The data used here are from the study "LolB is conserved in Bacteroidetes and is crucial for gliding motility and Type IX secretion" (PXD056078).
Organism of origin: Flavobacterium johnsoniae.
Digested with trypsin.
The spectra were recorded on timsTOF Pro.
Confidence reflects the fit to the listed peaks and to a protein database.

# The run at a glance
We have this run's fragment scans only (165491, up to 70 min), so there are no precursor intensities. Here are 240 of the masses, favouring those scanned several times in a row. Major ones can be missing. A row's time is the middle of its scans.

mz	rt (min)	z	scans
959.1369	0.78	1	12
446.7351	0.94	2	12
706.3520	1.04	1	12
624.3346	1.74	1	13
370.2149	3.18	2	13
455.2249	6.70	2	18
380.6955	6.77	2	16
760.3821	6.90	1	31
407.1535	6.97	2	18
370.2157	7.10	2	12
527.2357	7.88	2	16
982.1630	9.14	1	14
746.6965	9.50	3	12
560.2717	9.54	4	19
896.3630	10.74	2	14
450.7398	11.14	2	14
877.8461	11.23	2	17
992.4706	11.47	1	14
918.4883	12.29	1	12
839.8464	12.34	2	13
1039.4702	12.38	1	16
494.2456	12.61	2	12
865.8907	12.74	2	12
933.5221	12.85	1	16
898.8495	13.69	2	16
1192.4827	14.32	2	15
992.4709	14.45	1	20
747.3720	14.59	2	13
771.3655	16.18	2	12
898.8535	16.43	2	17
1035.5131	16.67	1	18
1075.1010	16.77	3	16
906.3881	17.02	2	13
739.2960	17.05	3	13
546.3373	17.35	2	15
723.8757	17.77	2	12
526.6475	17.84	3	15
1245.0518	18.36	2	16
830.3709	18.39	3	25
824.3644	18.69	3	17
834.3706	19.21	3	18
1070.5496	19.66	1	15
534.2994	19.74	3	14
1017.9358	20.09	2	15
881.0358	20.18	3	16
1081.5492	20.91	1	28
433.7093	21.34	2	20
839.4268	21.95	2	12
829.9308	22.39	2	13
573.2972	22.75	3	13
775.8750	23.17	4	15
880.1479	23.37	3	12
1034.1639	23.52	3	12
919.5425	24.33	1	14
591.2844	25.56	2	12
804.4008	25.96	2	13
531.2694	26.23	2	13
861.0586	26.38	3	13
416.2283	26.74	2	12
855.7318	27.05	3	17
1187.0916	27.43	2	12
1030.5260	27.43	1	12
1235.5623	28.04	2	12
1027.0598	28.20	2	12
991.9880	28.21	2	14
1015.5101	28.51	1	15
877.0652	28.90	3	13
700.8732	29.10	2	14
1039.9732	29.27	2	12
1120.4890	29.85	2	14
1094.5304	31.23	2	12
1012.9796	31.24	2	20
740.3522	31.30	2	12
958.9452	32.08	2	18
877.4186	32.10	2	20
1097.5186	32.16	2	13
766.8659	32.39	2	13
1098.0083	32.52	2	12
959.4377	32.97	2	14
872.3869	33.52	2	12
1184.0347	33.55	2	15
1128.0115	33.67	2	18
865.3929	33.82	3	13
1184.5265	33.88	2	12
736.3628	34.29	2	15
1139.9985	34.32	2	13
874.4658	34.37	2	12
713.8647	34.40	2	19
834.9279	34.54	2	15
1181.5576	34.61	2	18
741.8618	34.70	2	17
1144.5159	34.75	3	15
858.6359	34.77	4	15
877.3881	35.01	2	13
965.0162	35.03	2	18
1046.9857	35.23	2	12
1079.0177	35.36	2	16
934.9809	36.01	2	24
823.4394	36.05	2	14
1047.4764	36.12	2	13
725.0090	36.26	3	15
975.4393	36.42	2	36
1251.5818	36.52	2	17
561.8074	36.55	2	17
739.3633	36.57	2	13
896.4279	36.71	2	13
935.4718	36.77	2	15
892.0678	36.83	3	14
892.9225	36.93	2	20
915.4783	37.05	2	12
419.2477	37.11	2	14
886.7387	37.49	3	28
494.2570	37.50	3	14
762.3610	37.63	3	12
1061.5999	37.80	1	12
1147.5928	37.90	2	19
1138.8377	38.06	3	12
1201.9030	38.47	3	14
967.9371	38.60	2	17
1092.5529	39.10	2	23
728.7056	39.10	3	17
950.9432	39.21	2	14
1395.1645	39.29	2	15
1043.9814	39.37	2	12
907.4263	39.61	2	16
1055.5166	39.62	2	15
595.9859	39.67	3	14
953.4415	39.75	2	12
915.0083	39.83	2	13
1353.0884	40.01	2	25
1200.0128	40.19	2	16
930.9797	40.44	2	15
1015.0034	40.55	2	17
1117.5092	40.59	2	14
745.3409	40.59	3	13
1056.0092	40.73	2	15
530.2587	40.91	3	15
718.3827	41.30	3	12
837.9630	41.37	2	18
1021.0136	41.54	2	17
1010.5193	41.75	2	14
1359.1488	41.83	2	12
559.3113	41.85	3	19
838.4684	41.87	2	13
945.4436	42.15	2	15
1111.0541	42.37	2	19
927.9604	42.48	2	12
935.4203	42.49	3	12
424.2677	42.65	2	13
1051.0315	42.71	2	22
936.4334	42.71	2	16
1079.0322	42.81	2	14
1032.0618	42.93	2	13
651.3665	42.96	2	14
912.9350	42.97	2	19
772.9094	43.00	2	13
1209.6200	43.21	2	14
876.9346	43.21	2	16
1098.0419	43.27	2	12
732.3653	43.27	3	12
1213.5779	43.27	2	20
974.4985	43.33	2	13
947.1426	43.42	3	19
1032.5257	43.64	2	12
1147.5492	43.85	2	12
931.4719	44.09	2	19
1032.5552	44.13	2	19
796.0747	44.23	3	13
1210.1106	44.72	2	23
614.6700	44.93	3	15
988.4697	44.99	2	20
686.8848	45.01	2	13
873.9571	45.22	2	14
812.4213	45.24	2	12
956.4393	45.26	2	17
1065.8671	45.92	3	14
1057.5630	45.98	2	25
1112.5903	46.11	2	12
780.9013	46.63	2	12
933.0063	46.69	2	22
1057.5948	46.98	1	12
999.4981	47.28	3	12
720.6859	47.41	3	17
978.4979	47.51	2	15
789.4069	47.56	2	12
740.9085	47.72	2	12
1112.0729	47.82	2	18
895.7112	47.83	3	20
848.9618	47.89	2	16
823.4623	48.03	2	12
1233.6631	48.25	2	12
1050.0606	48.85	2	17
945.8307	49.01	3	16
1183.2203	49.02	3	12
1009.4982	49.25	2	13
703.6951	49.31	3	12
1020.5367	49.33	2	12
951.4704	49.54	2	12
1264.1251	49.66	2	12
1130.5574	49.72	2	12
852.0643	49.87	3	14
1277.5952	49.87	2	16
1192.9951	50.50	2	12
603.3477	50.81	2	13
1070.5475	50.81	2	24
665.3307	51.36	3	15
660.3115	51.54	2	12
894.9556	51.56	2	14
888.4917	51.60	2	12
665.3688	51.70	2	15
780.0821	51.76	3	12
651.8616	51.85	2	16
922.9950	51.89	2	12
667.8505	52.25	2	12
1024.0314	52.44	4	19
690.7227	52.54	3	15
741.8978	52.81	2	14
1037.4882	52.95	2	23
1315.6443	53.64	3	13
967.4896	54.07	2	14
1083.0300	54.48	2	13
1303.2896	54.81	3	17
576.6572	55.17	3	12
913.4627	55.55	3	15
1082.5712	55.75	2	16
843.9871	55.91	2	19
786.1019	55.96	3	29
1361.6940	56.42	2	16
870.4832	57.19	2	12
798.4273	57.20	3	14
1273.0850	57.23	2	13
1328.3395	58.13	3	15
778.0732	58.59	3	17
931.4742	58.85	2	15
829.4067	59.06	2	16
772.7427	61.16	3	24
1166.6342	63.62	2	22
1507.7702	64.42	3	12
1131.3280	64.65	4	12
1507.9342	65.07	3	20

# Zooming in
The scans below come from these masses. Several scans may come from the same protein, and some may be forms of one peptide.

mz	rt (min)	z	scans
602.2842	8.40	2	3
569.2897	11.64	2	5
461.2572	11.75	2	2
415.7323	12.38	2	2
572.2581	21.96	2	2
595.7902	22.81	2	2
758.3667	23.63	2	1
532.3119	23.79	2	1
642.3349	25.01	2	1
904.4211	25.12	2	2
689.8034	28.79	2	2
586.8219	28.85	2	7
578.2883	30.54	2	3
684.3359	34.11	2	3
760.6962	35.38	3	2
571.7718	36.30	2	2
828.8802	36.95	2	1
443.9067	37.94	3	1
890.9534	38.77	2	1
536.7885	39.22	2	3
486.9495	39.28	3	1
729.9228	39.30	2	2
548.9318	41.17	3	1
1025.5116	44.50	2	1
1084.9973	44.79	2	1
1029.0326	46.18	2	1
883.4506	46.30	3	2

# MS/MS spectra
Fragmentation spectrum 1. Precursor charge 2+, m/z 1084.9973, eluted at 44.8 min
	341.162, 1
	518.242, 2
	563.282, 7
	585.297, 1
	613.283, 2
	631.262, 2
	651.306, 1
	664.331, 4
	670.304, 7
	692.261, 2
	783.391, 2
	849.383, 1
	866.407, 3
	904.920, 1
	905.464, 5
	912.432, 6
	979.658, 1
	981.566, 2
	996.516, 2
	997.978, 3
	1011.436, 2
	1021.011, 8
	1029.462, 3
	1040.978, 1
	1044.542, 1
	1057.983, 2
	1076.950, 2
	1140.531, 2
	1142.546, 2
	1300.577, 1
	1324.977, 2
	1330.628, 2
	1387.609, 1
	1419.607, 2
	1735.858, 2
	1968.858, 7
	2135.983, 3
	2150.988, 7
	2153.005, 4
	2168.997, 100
Annotated peaks: 2168.997 p; 1968.858 y17; 563.282 b5; 670.304 y6; 912.432 y8; 664.331 b6; 1029.462 b9; 783.391 y7; 1140.531 y10; 613.283 y5; 1142.546 b10; 1011.436 b9-H2O
Rank 1: ISTNFTSDYLDELGSESYK [near certain, 99%]

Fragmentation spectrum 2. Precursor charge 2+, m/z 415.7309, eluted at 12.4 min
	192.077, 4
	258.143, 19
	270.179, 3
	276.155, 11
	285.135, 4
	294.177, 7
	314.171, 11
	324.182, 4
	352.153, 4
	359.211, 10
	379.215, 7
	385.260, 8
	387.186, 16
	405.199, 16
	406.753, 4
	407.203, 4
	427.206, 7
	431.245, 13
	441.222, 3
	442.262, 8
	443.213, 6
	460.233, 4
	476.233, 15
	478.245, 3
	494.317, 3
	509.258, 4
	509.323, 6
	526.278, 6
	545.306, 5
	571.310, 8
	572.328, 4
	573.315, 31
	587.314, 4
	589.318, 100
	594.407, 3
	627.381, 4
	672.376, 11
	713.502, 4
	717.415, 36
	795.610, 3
Annotated peaks: 573.315 y5; 258.143 b3; 431.245 y3; 672.376 y6; 294.177 y2
Rank 1: SAVAAHFK [near certain, 98%]

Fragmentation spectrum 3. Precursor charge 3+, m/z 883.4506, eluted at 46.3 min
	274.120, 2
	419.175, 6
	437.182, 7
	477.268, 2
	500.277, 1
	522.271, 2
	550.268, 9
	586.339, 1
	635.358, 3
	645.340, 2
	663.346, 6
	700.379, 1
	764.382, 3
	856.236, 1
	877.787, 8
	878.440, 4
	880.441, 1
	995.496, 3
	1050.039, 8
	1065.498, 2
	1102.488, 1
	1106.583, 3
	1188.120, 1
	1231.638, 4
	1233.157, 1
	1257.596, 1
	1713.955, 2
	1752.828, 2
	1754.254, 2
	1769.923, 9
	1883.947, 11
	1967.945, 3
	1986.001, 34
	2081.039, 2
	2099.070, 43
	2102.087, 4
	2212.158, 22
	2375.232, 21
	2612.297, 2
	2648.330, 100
Annotated peaks: 2648.330 p; 2099.070 y19; 1986.001 y18; 2212.158 y20; 2375.232 y21; 1769.923 y16; 550.268 b4; 1050.039 y19++; 877.787 p-NH3+++; 437.182 b3; 419.175 b3-H2O; 663.346 b5; 1231.638 y22++; 635.358 a5; 1106.583 y20++; 2081.039 y19-H2O; 274.120 b2; 1065.498 b9; 522.271 a4; 645.340 b5-H2O; 700.379 y6; 586.339 y5; 1188.120 y21++
Rank 1: WSYILTDGENVIQTAEKNPISNR [very likely, 90%]

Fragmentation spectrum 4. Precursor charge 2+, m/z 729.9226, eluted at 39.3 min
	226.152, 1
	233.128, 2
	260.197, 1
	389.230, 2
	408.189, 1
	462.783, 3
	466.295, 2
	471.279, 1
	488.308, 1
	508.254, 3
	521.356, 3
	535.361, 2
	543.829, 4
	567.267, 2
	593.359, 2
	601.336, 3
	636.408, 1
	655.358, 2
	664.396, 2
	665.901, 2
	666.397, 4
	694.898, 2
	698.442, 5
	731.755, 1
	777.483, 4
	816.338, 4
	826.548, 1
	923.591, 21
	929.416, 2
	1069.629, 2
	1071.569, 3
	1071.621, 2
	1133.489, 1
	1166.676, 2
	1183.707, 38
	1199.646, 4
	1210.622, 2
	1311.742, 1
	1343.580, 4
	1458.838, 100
Annotated peaks: 1458.838 p; 1183.707 y10; 923.591 y8; 698.442 y6; 543.829 y9++; 1199.646 b11; 1166.676 y10-NH3; 535.361 int(PKPLV); 1069.629 y9-NH3; 260.197 y2; 826.548 y7; 408.189 int(FPY); 488.308 y4; 471.279 y4-NH3
Rank 1: AGFPYPKPLVEIK [near certain, 99%]

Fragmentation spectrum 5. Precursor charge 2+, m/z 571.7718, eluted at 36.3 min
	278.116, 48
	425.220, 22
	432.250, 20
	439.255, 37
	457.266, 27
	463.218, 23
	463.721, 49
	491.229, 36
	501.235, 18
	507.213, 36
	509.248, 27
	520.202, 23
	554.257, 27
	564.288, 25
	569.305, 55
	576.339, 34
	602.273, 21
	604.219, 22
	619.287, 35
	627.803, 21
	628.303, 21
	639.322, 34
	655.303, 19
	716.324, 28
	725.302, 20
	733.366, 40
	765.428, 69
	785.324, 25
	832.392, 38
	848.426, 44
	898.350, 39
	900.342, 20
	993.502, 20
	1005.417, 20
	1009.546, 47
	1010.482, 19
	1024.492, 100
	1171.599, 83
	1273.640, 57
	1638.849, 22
Annotated peaks: 278.116 y2-H2O; 733.366 b6; 898.350 y7-H2O; 439.255 b4-H2O; 457.266 b4; 1010.482 b8
Rank 1: LITEFENYN [very likely, 90%]
Probable co-eluting peptide: AAHHHIEEVFTPFPVHGLDK/4 at m/z 571.04, with 554.257 b5; 569.305 y5; 765.428 y7; 1009.546 y9; 1024.492 b9

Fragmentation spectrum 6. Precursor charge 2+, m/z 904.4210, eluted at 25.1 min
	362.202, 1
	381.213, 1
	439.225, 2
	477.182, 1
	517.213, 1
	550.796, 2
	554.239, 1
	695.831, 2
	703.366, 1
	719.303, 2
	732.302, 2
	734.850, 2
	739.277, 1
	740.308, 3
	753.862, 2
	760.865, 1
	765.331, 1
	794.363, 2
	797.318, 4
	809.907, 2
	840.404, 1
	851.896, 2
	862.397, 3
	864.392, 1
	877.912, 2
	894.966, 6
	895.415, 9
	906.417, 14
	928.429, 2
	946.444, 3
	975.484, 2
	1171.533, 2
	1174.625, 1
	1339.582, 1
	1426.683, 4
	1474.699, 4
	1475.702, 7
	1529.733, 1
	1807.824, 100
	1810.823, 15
Annotated peaks: 1807.824 p; 895.415 p-H2O++; 946.444 b8; 862.397 y6; 719.303 b6; 439.225 y3; 753.862 y11++; 928.429 b8-H2O; 975.484 y7; 765.331 y5
Rank 1: ETAKEC[+57.0215]NLPYYEYK [very likely, 90%]

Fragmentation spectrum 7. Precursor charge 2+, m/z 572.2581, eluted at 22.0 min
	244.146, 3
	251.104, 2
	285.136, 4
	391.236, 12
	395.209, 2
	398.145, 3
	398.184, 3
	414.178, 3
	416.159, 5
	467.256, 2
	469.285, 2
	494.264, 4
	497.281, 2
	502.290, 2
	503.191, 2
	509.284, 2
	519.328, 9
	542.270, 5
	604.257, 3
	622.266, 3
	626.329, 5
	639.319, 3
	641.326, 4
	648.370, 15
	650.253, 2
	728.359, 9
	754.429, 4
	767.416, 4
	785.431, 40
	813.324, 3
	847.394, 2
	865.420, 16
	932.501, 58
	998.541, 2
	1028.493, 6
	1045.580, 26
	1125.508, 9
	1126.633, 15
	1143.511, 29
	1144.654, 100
Annotated peaks: 1143.511 p; 865.420 y7; 728.359 y6; 1028.493 y8; 416.159 b3; 641.326 y5; 494.264 y4; 622.266 a5; 813.324 b6; 398.145 b3-H2O; 503.191 b4; 251.104 a2; 650.253 b5; 847.394 y7-H2O
Rank 1: DYHSFYSPK [very likely, 90%]
Probable co-eluting peptide: VLFHEKPFK/2 at m/z 572.83, with 391.236 y3; 519.328 y4; 626.329 b5; 648.370 y5; 754.429 b6; 785.431 y6; 932.501 y7

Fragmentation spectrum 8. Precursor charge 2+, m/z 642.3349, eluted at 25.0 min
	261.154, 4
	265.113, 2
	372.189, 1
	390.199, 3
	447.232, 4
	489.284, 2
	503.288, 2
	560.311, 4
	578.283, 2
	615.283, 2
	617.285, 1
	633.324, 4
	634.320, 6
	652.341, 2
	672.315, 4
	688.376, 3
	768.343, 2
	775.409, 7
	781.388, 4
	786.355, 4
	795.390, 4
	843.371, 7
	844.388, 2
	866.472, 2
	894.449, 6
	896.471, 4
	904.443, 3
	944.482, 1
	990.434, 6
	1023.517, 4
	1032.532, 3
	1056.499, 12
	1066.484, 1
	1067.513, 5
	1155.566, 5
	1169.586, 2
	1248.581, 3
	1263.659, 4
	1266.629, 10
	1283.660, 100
Annotated peaks: 1283.660 p; 1056.499 y8; 1155.566 y9; 1023.517 b8; 795.390 y6; 261.154 y2; 633.324 p-H2O++; 781.388 b6; 390.199 y3; 503.288 y4; 578.283 y9++; 489.284 b4; 652.341 b5; 372.189 y3-H2O
Rank 1: KVNFYEIENK [near certain, 99%]

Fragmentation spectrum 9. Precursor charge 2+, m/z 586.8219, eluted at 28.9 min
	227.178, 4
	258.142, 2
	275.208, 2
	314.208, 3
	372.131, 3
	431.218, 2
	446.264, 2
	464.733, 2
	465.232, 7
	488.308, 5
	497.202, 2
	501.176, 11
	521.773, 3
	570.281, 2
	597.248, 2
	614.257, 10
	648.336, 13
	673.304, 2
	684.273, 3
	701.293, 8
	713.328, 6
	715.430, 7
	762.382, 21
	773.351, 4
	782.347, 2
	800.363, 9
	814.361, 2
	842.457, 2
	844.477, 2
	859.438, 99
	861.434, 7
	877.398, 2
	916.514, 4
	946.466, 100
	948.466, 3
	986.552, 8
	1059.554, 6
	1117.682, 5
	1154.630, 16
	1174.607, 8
Annotated peaks: 946.466 y8; 859.438 y7; 762.382 y6; 648.336 y5; 501.176 int(PNC[+57.0215]E); 614.257 int(PNC[+57.0215]EI); 465.232 y8-NH3++; 1059.554 y9; 713.328 int(PNC[+57.0215]EIV); 488.308 y4; 227.178 b2; 314.208 b3; 521.773 y9-NH3++; 372.131 int(PNC[+57.0215]); 464.733 y8-H2O++
Rank 1: LLSPNC[+57.0215]EIVK [near certain, 99%]

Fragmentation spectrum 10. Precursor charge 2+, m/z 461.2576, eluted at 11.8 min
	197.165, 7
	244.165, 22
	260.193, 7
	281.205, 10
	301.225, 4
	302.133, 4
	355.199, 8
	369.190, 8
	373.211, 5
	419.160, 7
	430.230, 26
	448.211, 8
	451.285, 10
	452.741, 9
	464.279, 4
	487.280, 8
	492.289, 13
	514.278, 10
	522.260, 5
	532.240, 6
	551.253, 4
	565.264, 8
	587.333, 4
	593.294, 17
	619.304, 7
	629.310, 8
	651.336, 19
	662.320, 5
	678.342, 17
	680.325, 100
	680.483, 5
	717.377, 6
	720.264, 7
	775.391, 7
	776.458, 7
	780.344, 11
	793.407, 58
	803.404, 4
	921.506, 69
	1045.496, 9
Annotated peaks: 680.325 y6; 921.506 p; 793.407 y7; 430.230 y4; 244.165 y2; 678.342 b6; 593.294 y5; 492.289 b4; 452.741 p-NH3++; 355.199 y3-H2O; 775.391 b7; 662.320 y6-H2O; 373.211 y3; 301.225 a3
Rank 1: KLSYGEPK [near certain, 99%]

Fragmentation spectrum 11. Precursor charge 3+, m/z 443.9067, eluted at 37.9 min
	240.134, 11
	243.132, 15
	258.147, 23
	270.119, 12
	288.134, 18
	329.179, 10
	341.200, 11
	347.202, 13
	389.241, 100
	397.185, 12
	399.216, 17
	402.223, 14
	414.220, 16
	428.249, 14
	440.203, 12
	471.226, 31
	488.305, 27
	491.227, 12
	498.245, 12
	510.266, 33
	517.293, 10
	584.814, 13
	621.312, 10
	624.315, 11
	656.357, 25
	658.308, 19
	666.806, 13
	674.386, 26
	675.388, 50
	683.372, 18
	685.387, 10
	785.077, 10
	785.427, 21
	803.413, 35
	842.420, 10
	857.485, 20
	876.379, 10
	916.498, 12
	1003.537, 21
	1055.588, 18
Annotated peaks: 389.241 y3; 510.266 b5-NH3; 471.226 int(PMIE); 488.305 y4; 674.386 y5; 258.147 y2-H2O; 785.427 y6-H2O; 414.220 b4; 402.223 y6++; 397.185 b4-NH3; 916.498 y7; 842.420 b7; 329.179 y5-NH3++
Rank 1: GKPMIEWVIEK [very likely, 90%]

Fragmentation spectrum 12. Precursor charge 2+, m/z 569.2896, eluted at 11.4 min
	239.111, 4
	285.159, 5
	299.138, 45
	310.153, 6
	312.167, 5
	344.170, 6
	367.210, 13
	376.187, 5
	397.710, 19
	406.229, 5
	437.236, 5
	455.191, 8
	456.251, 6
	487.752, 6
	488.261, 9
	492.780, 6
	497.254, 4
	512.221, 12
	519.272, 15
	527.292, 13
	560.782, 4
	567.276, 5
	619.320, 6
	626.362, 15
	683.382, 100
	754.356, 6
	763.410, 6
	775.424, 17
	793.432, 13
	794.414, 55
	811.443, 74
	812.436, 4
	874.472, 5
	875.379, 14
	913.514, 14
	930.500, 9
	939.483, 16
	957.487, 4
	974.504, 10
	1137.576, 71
Annotated peaks: 683.382 y7; 811.443 y8; 794.414 y8-NH3; 299.138 a2; 397.710 y8-NH3++; 626.362 y6; 793.432 y8-H2O; 527.292 y5; 367.210 y3-H2O; 512.221 b4; 974.504 y9; 455.191 b3; 456.251 y4; 310.153 int(AHT); 487.752 y9++; 406.229 y8++; 957.487 y9-NH3; 560.782 p-NH3++
Rank 1: YYQGVAAHTK [near certain, 99%]

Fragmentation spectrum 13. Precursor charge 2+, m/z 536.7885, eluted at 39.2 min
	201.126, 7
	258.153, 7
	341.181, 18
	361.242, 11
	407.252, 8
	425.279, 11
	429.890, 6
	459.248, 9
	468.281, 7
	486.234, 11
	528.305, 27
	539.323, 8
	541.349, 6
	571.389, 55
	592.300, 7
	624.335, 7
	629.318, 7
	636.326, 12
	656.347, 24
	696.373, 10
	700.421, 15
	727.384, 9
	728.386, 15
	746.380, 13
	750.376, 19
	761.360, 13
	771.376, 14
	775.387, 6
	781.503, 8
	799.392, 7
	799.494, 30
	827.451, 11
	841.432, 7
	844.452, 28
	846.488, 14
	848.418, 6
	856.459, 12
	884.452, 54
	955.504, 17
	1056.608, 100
Annotated peaks: 884.452 b8; 844.452 y8; 528.305 y5; 955.504 b9; 771.376 b7; 856.459 a8; 201.126 a2; 468.281 int(KPEL)
Rank 1: DLGMKPELAV [near certain, 99%]

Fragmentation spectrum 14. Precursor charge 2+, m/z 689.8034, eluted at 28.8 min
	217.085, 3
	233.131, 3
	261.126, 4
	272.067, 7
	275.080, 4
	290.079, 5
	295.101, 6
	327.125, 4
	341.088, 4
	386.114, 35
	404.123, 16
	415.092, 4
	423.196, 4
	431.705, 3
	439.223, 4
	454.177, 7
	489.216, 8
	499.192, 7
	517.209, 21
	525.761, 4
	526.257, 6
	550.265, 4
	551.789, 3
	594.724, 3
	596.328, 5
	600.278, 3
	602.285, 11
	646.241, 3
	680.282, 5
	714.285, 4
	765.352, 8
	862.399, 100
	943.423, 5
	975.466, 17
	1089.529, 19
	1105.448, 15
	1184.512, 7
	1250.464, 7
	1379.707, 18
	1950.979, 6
Compared with scan 6, the neutral mass is about 429.24 Da lighter. The peaks in common include that scan's y3, y6 and y7. Moved by the same mass: that scan's b8 to 517.209 (b4 here).
Annotated peaks: 862.399 y6; 386.114 b3-H2O; 517.209 b4; 1089.529 y8; 975.466 y7; 404.123 b3; 602.285 y4; 765.352 y5; 489.216 a4; 499.192 b4-H2O; 272.067 b2-H2O; 290.079 b2; 439.223 y3; 275.080 int(C[+57.0215]N); 261.126 int(PY); 423.196 y6-NH3++; 233.131 int(PY-CO); 431.705 y6++
Rank 1: EC[+57.0215]NLPYYEYK [near certain, 99%]

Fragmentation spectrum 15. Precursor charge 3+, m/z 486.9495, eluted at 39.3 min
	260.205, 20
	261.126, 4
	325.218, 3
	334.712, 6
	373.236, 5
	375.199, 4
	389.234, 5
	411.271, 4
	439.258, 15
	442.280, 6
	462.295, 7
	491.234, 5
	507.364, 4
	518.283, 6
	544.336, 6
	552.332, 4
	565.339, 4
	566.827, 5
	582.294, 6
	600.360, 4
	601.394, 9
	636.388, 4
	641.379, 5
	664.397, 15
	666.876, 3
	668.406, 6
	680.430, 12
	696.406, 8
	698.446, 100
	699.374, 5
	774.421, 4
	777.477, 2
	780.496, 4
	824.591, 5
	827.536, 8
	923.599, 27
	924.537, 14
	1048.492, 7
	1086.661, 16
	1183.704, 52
Same neutral mass as scan 4, at another charge and at about the same time. Recurring here: that scan's y6, y8 and y10.
Annotated peaks: 698.446 y6; 1183.704 y10; 923.599 y8; 1086.661 y9; 439.258 int(PLVE); 680.430 y6-H2O; 601.394 y5; 696.406 int(PYPKPL); 462.295 y8++; 389.234 y3; 261.126 int(PY)
Rank 1: AGFPYPKPLVEIK [near certain, 99%]

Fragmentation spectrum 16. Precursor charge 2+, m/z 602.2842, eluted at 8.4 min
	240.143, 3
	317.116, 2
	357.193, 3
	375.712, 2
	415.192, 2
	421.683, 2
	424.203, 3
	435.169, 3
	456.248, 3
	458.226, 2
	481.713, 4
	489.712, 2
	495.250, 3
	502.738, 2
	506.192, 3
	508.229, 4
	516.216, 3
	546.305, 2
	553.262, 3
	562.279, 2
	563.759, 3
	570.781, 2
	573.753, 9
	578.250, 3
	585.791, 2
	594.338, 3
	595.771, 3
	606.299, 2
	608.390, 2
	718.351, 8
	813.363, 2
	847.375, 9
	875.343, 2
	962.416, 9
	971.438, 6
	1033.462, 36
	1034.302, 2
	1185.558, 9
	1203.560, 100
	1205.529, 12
Annotated peaks: 1203.560 p; 1033.462 y9; 847.375 y7; 962.416 y8; 718.351 y6; 481.713 y8++; 508.229 y9-H2O++; 424.203 y7++; 415.192 y7-H2O++; 546.305 y4
Rank 1: GIADEDGNERK [near certain, 99%]

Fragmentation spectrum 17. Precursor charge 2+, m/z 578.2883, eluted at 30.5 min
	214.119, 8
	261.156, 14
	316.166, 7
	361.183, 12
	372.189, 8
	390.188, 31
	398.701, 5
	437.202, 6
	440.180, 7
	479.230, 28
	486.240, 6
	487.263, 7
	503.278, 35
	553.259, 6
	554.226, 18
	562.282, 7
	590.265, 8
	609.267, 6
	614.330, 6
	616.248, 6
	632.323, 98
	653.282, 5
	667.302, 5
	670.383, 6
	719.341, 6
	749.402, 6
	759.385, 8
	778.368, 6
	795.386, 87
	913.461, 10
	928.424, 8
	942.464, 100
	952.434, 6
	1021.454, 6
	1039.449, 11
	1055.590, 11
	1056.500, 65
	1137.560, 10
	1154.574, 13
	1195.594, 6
Compared with scan 8, this peptide measures about 128.09 Da lighter. Shared peaks include scan 8's y2, y4, y6 and y8. Moved by the same mass: that scan's b4 to 361.183 (b3 here), b6 to 653.282 (b5 here).
Annotated peaks: 942.464 y7; 632.323 y5; 795.386 y6; 1056.500 y8; 503.278 y4; 554.226 int(NFYE); 261.156 y2; 361.183 b3; 214.119 b2; 372.189 y3-H2O; 440.180 int(FYE); 778.368 y6-NH3; 653.282 b5
Rank 1: VNFYEIENK [near certain, 99%]

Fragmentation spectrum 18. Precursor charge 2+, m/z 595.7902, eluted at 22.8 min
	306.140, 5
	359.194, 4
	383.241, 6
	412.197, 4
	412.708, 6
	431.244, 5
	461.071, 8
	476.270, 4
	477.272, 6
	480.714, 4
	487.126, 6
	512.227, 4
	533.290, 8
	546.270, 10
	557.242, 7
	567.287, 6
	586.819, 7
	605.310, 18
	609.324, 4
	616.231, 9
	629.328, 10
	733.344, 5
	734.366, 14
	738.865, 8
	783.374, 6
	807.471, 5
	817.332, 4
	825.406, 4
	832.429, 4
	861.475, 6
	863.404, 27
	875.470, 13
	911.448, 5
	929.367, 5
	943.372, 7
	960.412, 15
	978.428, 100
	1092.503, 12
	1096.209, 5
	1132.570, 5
Annotated peaks: 978.428 y8; 863.404 y7; 605.310 y5; 960.412 y8-H2O; 734.366 y6; 480.714 y8-H2O++; 476.270 y4
Rank 1: VLDEEELESK [near certain, 99%]

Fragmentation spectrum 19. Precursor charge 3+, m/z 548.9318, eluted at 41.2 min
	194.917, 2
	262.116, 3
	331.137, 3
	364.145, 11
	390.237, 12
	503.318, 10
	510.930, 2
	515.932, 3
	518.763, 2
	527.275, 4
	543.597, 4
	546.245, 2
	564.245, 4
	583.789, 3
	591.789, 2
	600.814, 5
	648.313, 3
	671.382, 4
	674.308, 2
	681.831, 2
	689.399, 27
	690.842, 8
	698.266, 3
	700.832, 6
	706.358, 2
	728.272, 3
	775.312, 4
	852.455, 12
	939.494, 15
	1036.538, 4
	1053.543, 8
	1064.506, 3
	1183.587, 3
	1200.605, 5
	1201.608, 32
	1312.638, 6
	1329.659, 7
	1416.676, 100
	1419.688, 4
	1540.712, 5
Annotated peaks: 1416.676 y11; 689.399 y5; 939.494 y7; 852.455 y6; 390.237 y3; 503.318 y4; 1053.543 y8; 1329.659 y10; 1312.638 y10-NH3; 1200.605 y9; 600.814 y9++; 775.312 b7-H2O; 527.275 y8++; 671.382 y5-H2O; 1183.587 y9-NH3; 591.789 y9-H2O++; 518.763 y8-NH3++
Rank 1: DLSEFNSYWLDKK [near certain, 99%]

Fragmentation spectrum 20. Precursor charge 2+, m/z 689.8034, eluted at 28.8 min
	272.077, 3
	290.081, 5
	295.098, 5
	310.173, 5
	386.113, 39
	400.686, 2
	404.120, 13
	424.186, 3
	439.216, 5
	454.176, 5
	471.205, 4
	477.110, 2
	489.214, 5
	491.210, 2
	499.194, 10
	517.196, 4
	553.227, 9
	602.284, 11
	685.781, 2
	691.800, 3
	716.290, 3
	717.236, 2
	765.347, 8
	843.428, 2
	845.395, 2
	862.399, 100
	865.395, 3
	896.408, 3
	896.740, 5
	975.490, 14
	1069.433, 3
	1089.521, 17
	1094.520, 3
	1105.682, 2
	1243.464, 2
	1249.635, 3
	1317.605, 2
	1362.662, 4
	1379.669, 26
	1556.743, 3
The same precursor as scan 14 and at about the same time. Recurring here: that scan's b2, b3, y3, y4, y5, y6 and y8.
Annotated peaks: 862.399 y6; 386.113 b3-H2O; 1089.521 y8; 975.490 y7; 404.120 b3; 602.284 y4; 499.194 b4-H2O; 553.227 int(PYYE); 765.347 y5; 310.173 y2; 439.216 y3; 290.081 b2; 716.290 int(PYYEY); 1069.433 b8; 424.186 int(PYY)
Rank 1: EC[+57.0215]NLPYYEYK [near certain, 99%]

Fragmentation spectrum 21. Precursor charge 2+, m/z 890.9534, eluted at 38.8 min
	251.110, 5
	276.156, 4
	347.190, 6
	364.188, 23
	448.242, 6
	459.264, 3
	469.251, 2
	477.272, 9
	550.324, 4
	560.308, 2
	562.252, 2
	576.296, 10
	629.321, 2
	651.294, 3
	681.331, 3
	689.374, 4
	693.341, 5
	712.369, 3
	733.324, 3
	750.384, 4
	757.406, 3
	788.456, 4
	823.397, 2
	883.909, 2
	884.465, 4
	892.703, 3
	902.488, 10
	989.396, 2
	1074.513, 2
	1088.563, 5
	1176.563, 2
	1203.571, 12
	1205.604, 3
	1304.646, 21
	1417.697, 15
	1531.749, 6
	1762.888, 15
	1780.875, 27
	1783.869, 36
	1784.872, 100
Annotated peaks: 364.188 b3; 1304.646 y12; 1417.697 y13; 1203.571 y11; 902.488 y8; 576.296 y5; 477.272 b4; 347.190 y3; 448.242 y4; 693.341 b6; 1088.563 y10; 689.374 y6; 276.156 y2; 788.456 y7; 1205.604 b11; 459.264 b4-H2O; 560.308 b5-H2O; 1074.513 b10-H2O
Rank 1: SYILTDGENVIQTAEK [near certain, 99%]

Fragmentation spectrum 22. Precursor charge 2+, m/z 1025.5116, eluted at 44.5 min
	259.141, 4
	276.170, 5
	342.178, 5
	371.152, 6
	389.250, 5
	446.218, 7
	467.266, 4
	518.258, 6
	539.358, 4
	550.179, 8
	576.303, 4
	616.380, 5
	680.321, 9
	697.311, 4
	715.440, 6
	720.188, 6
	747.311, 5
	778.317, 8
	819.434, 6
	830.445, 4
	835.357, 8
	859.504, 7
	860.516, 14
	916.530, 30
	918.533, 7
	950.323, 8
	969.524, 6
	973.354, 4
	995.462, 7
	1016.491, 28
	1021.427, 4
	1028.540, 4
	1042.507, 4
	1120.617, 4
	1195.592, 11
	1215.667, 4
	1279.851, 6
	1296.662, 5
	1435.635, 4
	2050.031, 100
Annotated peaks: 2050.031 p; 916.530 y9; 1016.491 p-H2O++; 835.357 b8; 859.504 y8; 715.440 y6; 518.258 b5; 276.170 y2; 389.250 y3; 616.380 y5; 1021.427 b10; 1215.667 y12; 259.141 y2-NH3
Rank 1: TLTSDMDADAIGGSVNLITR [very likely, 90%]

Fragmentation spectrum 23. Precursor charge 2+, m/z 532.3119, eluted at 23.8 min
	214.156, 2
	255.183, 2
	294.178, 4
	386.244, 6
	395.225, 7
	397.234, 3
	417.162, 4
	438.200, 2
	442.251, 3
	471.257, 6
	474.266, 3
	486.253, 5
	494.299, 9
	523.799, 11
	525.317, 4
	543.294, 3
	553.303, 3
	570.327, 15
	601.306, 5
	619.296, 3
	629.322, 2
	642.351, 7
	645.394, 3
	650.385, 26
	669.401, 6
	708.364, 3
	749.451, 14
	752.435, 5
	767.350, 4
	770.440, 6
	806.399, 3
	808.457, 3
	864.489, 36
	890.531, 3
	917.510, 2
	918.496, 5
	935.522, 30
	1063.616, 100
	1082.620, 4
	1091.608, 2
Annotated peaks: 1063.616 p; 864.489 y8; 935.522 y9; 650.385 y6; 570.327 b6; 749.451 y7; 523.799 p-NH3++; 494.299 y4; 395.225 y3; 669.401 b7; 770.440 b8; 471.257 b5; 918.496 y9-NH3; 752.435 b8-H2O; 294.178 y2; 553.303 b6-NH3; 917.510 b9
Rank 1: KADVGVVTFK [near certain, 99%]

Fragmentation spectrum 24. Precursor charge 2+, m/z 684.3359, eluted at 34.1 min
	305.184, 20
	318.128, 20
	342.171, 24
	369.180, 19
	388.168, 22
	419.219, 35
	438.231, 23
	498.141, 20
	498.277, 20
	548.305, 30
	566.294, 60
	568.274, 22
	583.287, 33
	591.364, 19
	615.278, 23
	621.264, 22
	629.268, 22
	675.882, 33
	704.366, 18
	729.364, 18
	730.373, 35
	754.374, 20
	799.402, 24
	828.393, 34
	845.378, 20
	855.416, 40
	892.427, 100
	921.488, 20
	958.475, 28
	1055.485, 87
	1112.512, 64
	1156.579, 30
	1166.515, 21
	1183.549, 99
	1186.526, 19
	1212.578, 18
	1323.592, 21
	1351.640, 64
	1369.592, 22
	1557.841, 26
Annotated peaks: 892.427 y7; 1183.549 y10; 1055.485 y8; 1112.512 y9; 566.294 y5; 1166.515 y10-NH3; 305.184 y3; 729.364 y6
Rank 1: AIAGYYYFNSAK [near certain, 99%]

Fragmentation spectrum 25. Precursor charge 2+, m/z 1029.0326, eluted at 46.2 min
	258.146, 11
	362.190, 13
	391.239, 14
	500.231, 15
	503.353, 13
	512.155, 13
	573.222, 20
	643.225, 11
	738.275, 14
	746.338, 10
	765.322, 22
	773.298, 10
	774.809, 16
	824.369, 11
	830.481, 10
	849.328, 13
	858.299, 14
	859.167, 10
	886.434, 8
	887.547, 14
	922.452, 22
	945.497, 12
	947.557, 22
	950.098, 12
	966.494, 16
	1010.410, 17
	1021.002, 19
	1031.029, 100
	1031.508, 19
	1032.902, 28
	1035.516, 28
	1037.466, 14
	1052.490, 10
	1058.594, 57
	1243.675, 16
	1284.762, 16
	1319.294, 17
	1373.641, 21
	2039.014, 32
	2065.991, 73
Annotated peaks: 1058.594 y9; 573.222 b5; 1284.762 y11; 945.497 y8; 643.225 b6-NH3; 258.146 y2-NH3
Rank 1: IDNDDSILILNSDQIIQK [toss-up, 60%]

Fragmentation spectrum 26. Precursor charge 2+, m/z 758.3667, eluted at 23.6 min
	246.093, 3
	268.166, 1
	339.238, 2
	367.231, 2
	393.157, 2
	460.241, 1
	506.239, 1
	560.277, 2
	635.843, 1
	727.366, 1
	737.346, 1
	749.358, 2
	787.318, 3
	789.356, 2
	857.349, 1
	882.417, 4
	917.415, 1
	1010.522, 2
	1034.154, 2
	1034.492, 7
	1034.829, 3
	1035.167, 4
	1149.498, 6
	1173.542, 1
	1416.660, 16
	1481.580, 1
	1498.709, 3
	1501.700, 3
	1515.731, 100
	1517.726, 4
Annotated peaks: 1515.731 p; 1416.660 y13; 1149.498 y10; 339.238 a4; 367.231 b4; 749.358 p-H2O++; 789.356 y7; 560.277 y5; 917.415 y8
Rank 1: VPGITMQNDQGEAR [very likely, 90%]

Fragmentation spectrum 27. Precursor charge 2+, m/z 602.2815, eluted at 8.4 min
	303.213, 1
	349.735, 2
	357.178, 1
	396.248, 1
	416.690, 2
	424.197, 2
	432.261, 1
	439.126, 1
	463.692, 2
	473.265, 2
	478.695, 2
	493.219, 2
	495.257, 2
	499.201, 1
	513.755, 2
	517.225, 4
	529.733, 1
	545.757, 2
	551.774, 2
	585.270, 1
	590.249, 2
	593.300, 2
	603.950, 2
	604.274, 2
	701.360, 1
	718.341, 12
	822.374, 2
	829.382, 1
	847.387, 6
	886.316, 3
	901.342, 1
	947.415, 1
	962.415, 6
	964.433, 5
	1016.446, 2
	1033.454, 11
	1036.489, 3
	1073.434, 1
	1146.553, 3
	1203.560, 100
The same precursor as scan 16 and at about the same time. Recurring here: scan 16's y6, y7, y7++, y8 and y9.
Annotated peaks: 1203.560 p; 718.341 y6; 1033.454 y9; 962.415 y8; 847.387 y7; 517.225 y9++; 1146.553 y10; 1016.446 y9-NH3; 424.197 y7++; 829.382 y7-H2O; 432.261 y3; 901.342 b9; 357.178 b4; 303.213 y2
Rank 1: GIADEDGNERK [near certain, 99%]

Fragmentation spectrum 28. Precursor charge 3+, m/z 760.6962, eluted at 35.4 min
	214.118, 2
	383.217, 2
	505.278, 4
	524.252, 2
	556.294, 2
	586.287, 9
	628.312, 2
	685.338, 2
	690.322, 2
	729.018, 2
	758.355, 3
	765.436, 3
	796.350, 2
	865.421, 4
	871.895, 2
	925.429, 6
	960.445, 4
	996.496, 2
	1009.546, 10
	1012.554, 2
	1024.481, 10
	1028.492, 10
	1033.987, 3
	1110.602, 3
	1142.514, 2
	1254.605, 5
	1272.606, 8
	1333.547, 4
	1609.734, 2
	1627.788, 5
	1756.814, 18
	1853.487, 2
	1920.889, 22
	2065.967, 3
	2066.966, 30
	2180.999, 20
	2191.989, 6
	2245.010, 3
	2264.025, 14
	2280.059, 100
Against scan 17, the neutral mass is about 1124.50 Da heavier. Shared peaks include scan 17's b2. Shifted by that mass: scan 17's y4 to 1627.788 (y13 here), y5 to 1756.814 (y14 here), y7 to 2066.966 (y16 here), y8 to 2180.999 (y17 here).
Annotated peaks: 2280.059 p; 2066.966 y16; 2180.999 y17; 1756.814 y14; 1028.492 y8; 1627.788 y13; 865.421 y7; 960.445 y15++; 1033.987 y16++; 214.118 b2; 1609.734 y13-H2O; 524.252 b4
Rank 1: VNFYEIENKDYHSFYSPK [very likely, 90%]

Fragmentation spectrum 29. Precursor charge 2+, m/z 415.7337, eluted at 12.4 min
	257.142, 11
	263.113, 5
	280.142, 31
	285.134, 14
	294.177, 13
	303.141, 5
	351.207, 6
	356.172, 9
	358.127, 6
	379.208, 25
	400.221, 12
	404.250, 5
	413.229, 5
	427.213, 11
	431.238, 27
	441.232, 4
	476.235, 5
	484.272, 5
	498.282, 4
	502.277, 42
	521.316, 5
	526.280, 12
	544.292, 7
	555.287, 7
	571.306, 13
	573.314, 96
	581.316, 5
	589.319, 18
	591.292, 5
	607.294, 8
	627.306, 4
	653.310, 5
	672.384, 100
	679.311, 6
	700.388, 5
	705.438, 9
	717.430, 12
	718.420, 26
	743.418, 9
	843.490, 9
The same precursor as scan 2 and at about the same time. Shared peaks include scan 2's y2, y3, y5 and y6.
Annotated peaks: 672.384 y6; 573.314 y5; 502.277 y4; 280.142 int(AAH); 431.238 y3; 379.208 int(VAAH); 285.134 int(HF); 294.177 y2; 400.221 b5; 257.142 int(HF-CO); 356.172 int(AHF); 743.418 y7; 413.229 y3-H2O
Rank 1: SAVAAHFK [very likely, 90%]

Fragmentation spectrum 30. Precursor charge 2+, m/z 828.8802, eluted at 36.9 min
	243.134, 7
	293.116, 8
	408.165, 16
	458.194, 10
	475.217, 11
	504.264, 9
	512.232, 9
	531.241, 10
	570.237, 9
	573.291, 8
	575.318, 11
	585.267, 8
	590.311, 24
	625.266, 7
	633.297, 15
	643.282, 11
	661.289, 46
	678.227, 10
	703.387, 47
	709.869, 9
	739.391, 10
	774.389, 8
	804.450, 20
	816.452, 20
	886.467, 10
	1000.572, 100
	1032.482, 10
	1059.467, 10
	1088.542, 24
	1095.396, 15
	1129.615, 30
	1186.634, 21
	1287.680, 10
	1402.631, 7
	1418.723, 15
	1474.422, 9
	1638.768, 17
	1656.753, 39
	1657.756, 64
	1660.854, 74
Annotated peaks: 1657.756 p iso1; 703.387 y6; 1656.753 p; 816.452 y7; 575.318 y5; 678.227 b6
Rank 1: DDFGNEYLQASEIR [likely, 70%]

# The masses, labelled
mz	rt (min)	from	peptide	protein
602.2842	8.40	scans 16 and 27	GIADEDGNERK	TonB-dependent receptor (A0A1M5GUY3)
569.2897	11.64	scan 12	YYQGVAAHTK	TonB-dependent receptor (A0A1M5GUY3)
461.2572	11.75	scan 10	KLSYGEPK	Linoleoyl-CoA desaturase (A0A1M6RM28)
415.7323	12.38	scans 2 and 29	SAVAAHFK	Linoleoyl-CoA desaturase (A0A1M6RM28)
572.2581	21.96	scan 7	DYHSFYSPK	Nucleotidyl transferase (A5FN27)
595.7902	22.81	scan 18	VLDEEELESK	TonB-dependent receptor (A0A1M5GUY3)
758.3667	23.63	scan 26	VPGITMQNDQGEAR	TonB-dependent receptor (A0A1M5GUY3)
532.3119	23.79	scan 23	KADVGVVTFK	Nucleotidyl transferase (A5FN27)
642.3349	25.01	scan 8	KVNFYEIENK	Nucleotidyl transferase (A5FN27)
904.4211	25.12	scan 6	ETAKEC[+57.0215]NLPYYEYK	Linoleoyl-CoA desaturase (A0A1M6RM28)
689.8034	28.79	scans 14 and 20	EC[+57.0215]NLPYYEYK	Linoleoyl-CoA desaturase (A0A1M6RM28)
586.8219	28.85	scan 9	LLSPNC[+57.0215]EIVK	Nucleotidyl transferase (A5FN27)
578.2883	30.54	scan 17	VNFYEIENK	Nucleotidyl transferase (A5FN27)
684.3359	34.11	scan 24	AIAGYYYFNSAK	Nucleotidyl transferase (A5FN27)
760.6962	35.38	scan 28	VNFYEIENKDYHSFYSPK	Nucleotidyl transferase (A5FN27)
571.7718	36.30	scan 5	LITEFENYN	Nucleotidyl transferase (A5FN27)
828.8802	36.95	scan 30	DDFGNEYLQASEIR (uncertain)	TonB-dependent receptor (A0A1M5GUY3), if the peptide is right
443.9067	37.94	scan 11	GKPMIEWVIEK	Nucleotidyl transferase (A5FN27)
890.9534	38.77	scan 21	SYILTDGENVIQTAEK	Nucleotidyl transferase (A5FN27)
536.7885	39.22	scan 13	DLGMKPELAV	Linoleoyl-CoA desaturase (A0A1M6RM28)
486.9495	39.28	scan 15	AGFPYPKPLVEIK	Nucleotidyl transferase (A5FN27)
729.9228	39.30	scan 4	AGFPYPKPLVEIK	Nucleotidyl transferase (A5FN27)
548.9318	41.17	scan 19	DLSEFNSYWLDKK	Nucleotidyl transferase (A5FN27)
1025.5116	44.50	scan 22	TLTSDMDADAIGGSVNLITR	TonB-dependent receptor (A0A1M5GUY3)
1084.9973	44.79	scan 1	ISTNFTSDYLDELGSESYK	TonB-dependent receptor (A0A1M5GUY3)
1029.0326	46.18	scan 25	IDNDDSILILNSDQIIQK (uncertain)	Nucleotidyl transferase (A5FN27), if the peptide is right
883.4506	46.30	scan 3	WSYILTDGENVIQTAEKNPISNR	Nucleotidyl transferase (A5FN27)

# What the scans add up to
- Scans 1, 12, 16, 18, 22, 26 and 27: 6 peptides of TonB-dependent receptor (SAMN05444388_101576, A0A1M5GUY3). These scans cover residues 181-194, 243-262, 657-666, 843-853, 880-898 and 936-945 of its 962 residues. Scan 30 may belong here too.
- Scans 2, 6, 10, 13, 14, 20 and 29: 5 peptides of Linoleoyl-CoA desaturase (SAMN05444388_101159, A0A1M6RM28). These scans cover residues 193-200, 328-341, 345-352 and 356-365 of its 365 residues.
- Scans 3, 4, 5, 7, 8, 9, 11, 15, 17, 19, 21, 23, 24 and 28: 13 peptides of Nucleotidyl transferase (Fjoh_0349, A5FN27). These scans cover residues 18-41, 71-80, 117-138, 144-178 and 213-240 of its 240 residues. Scan 25 may belong here too.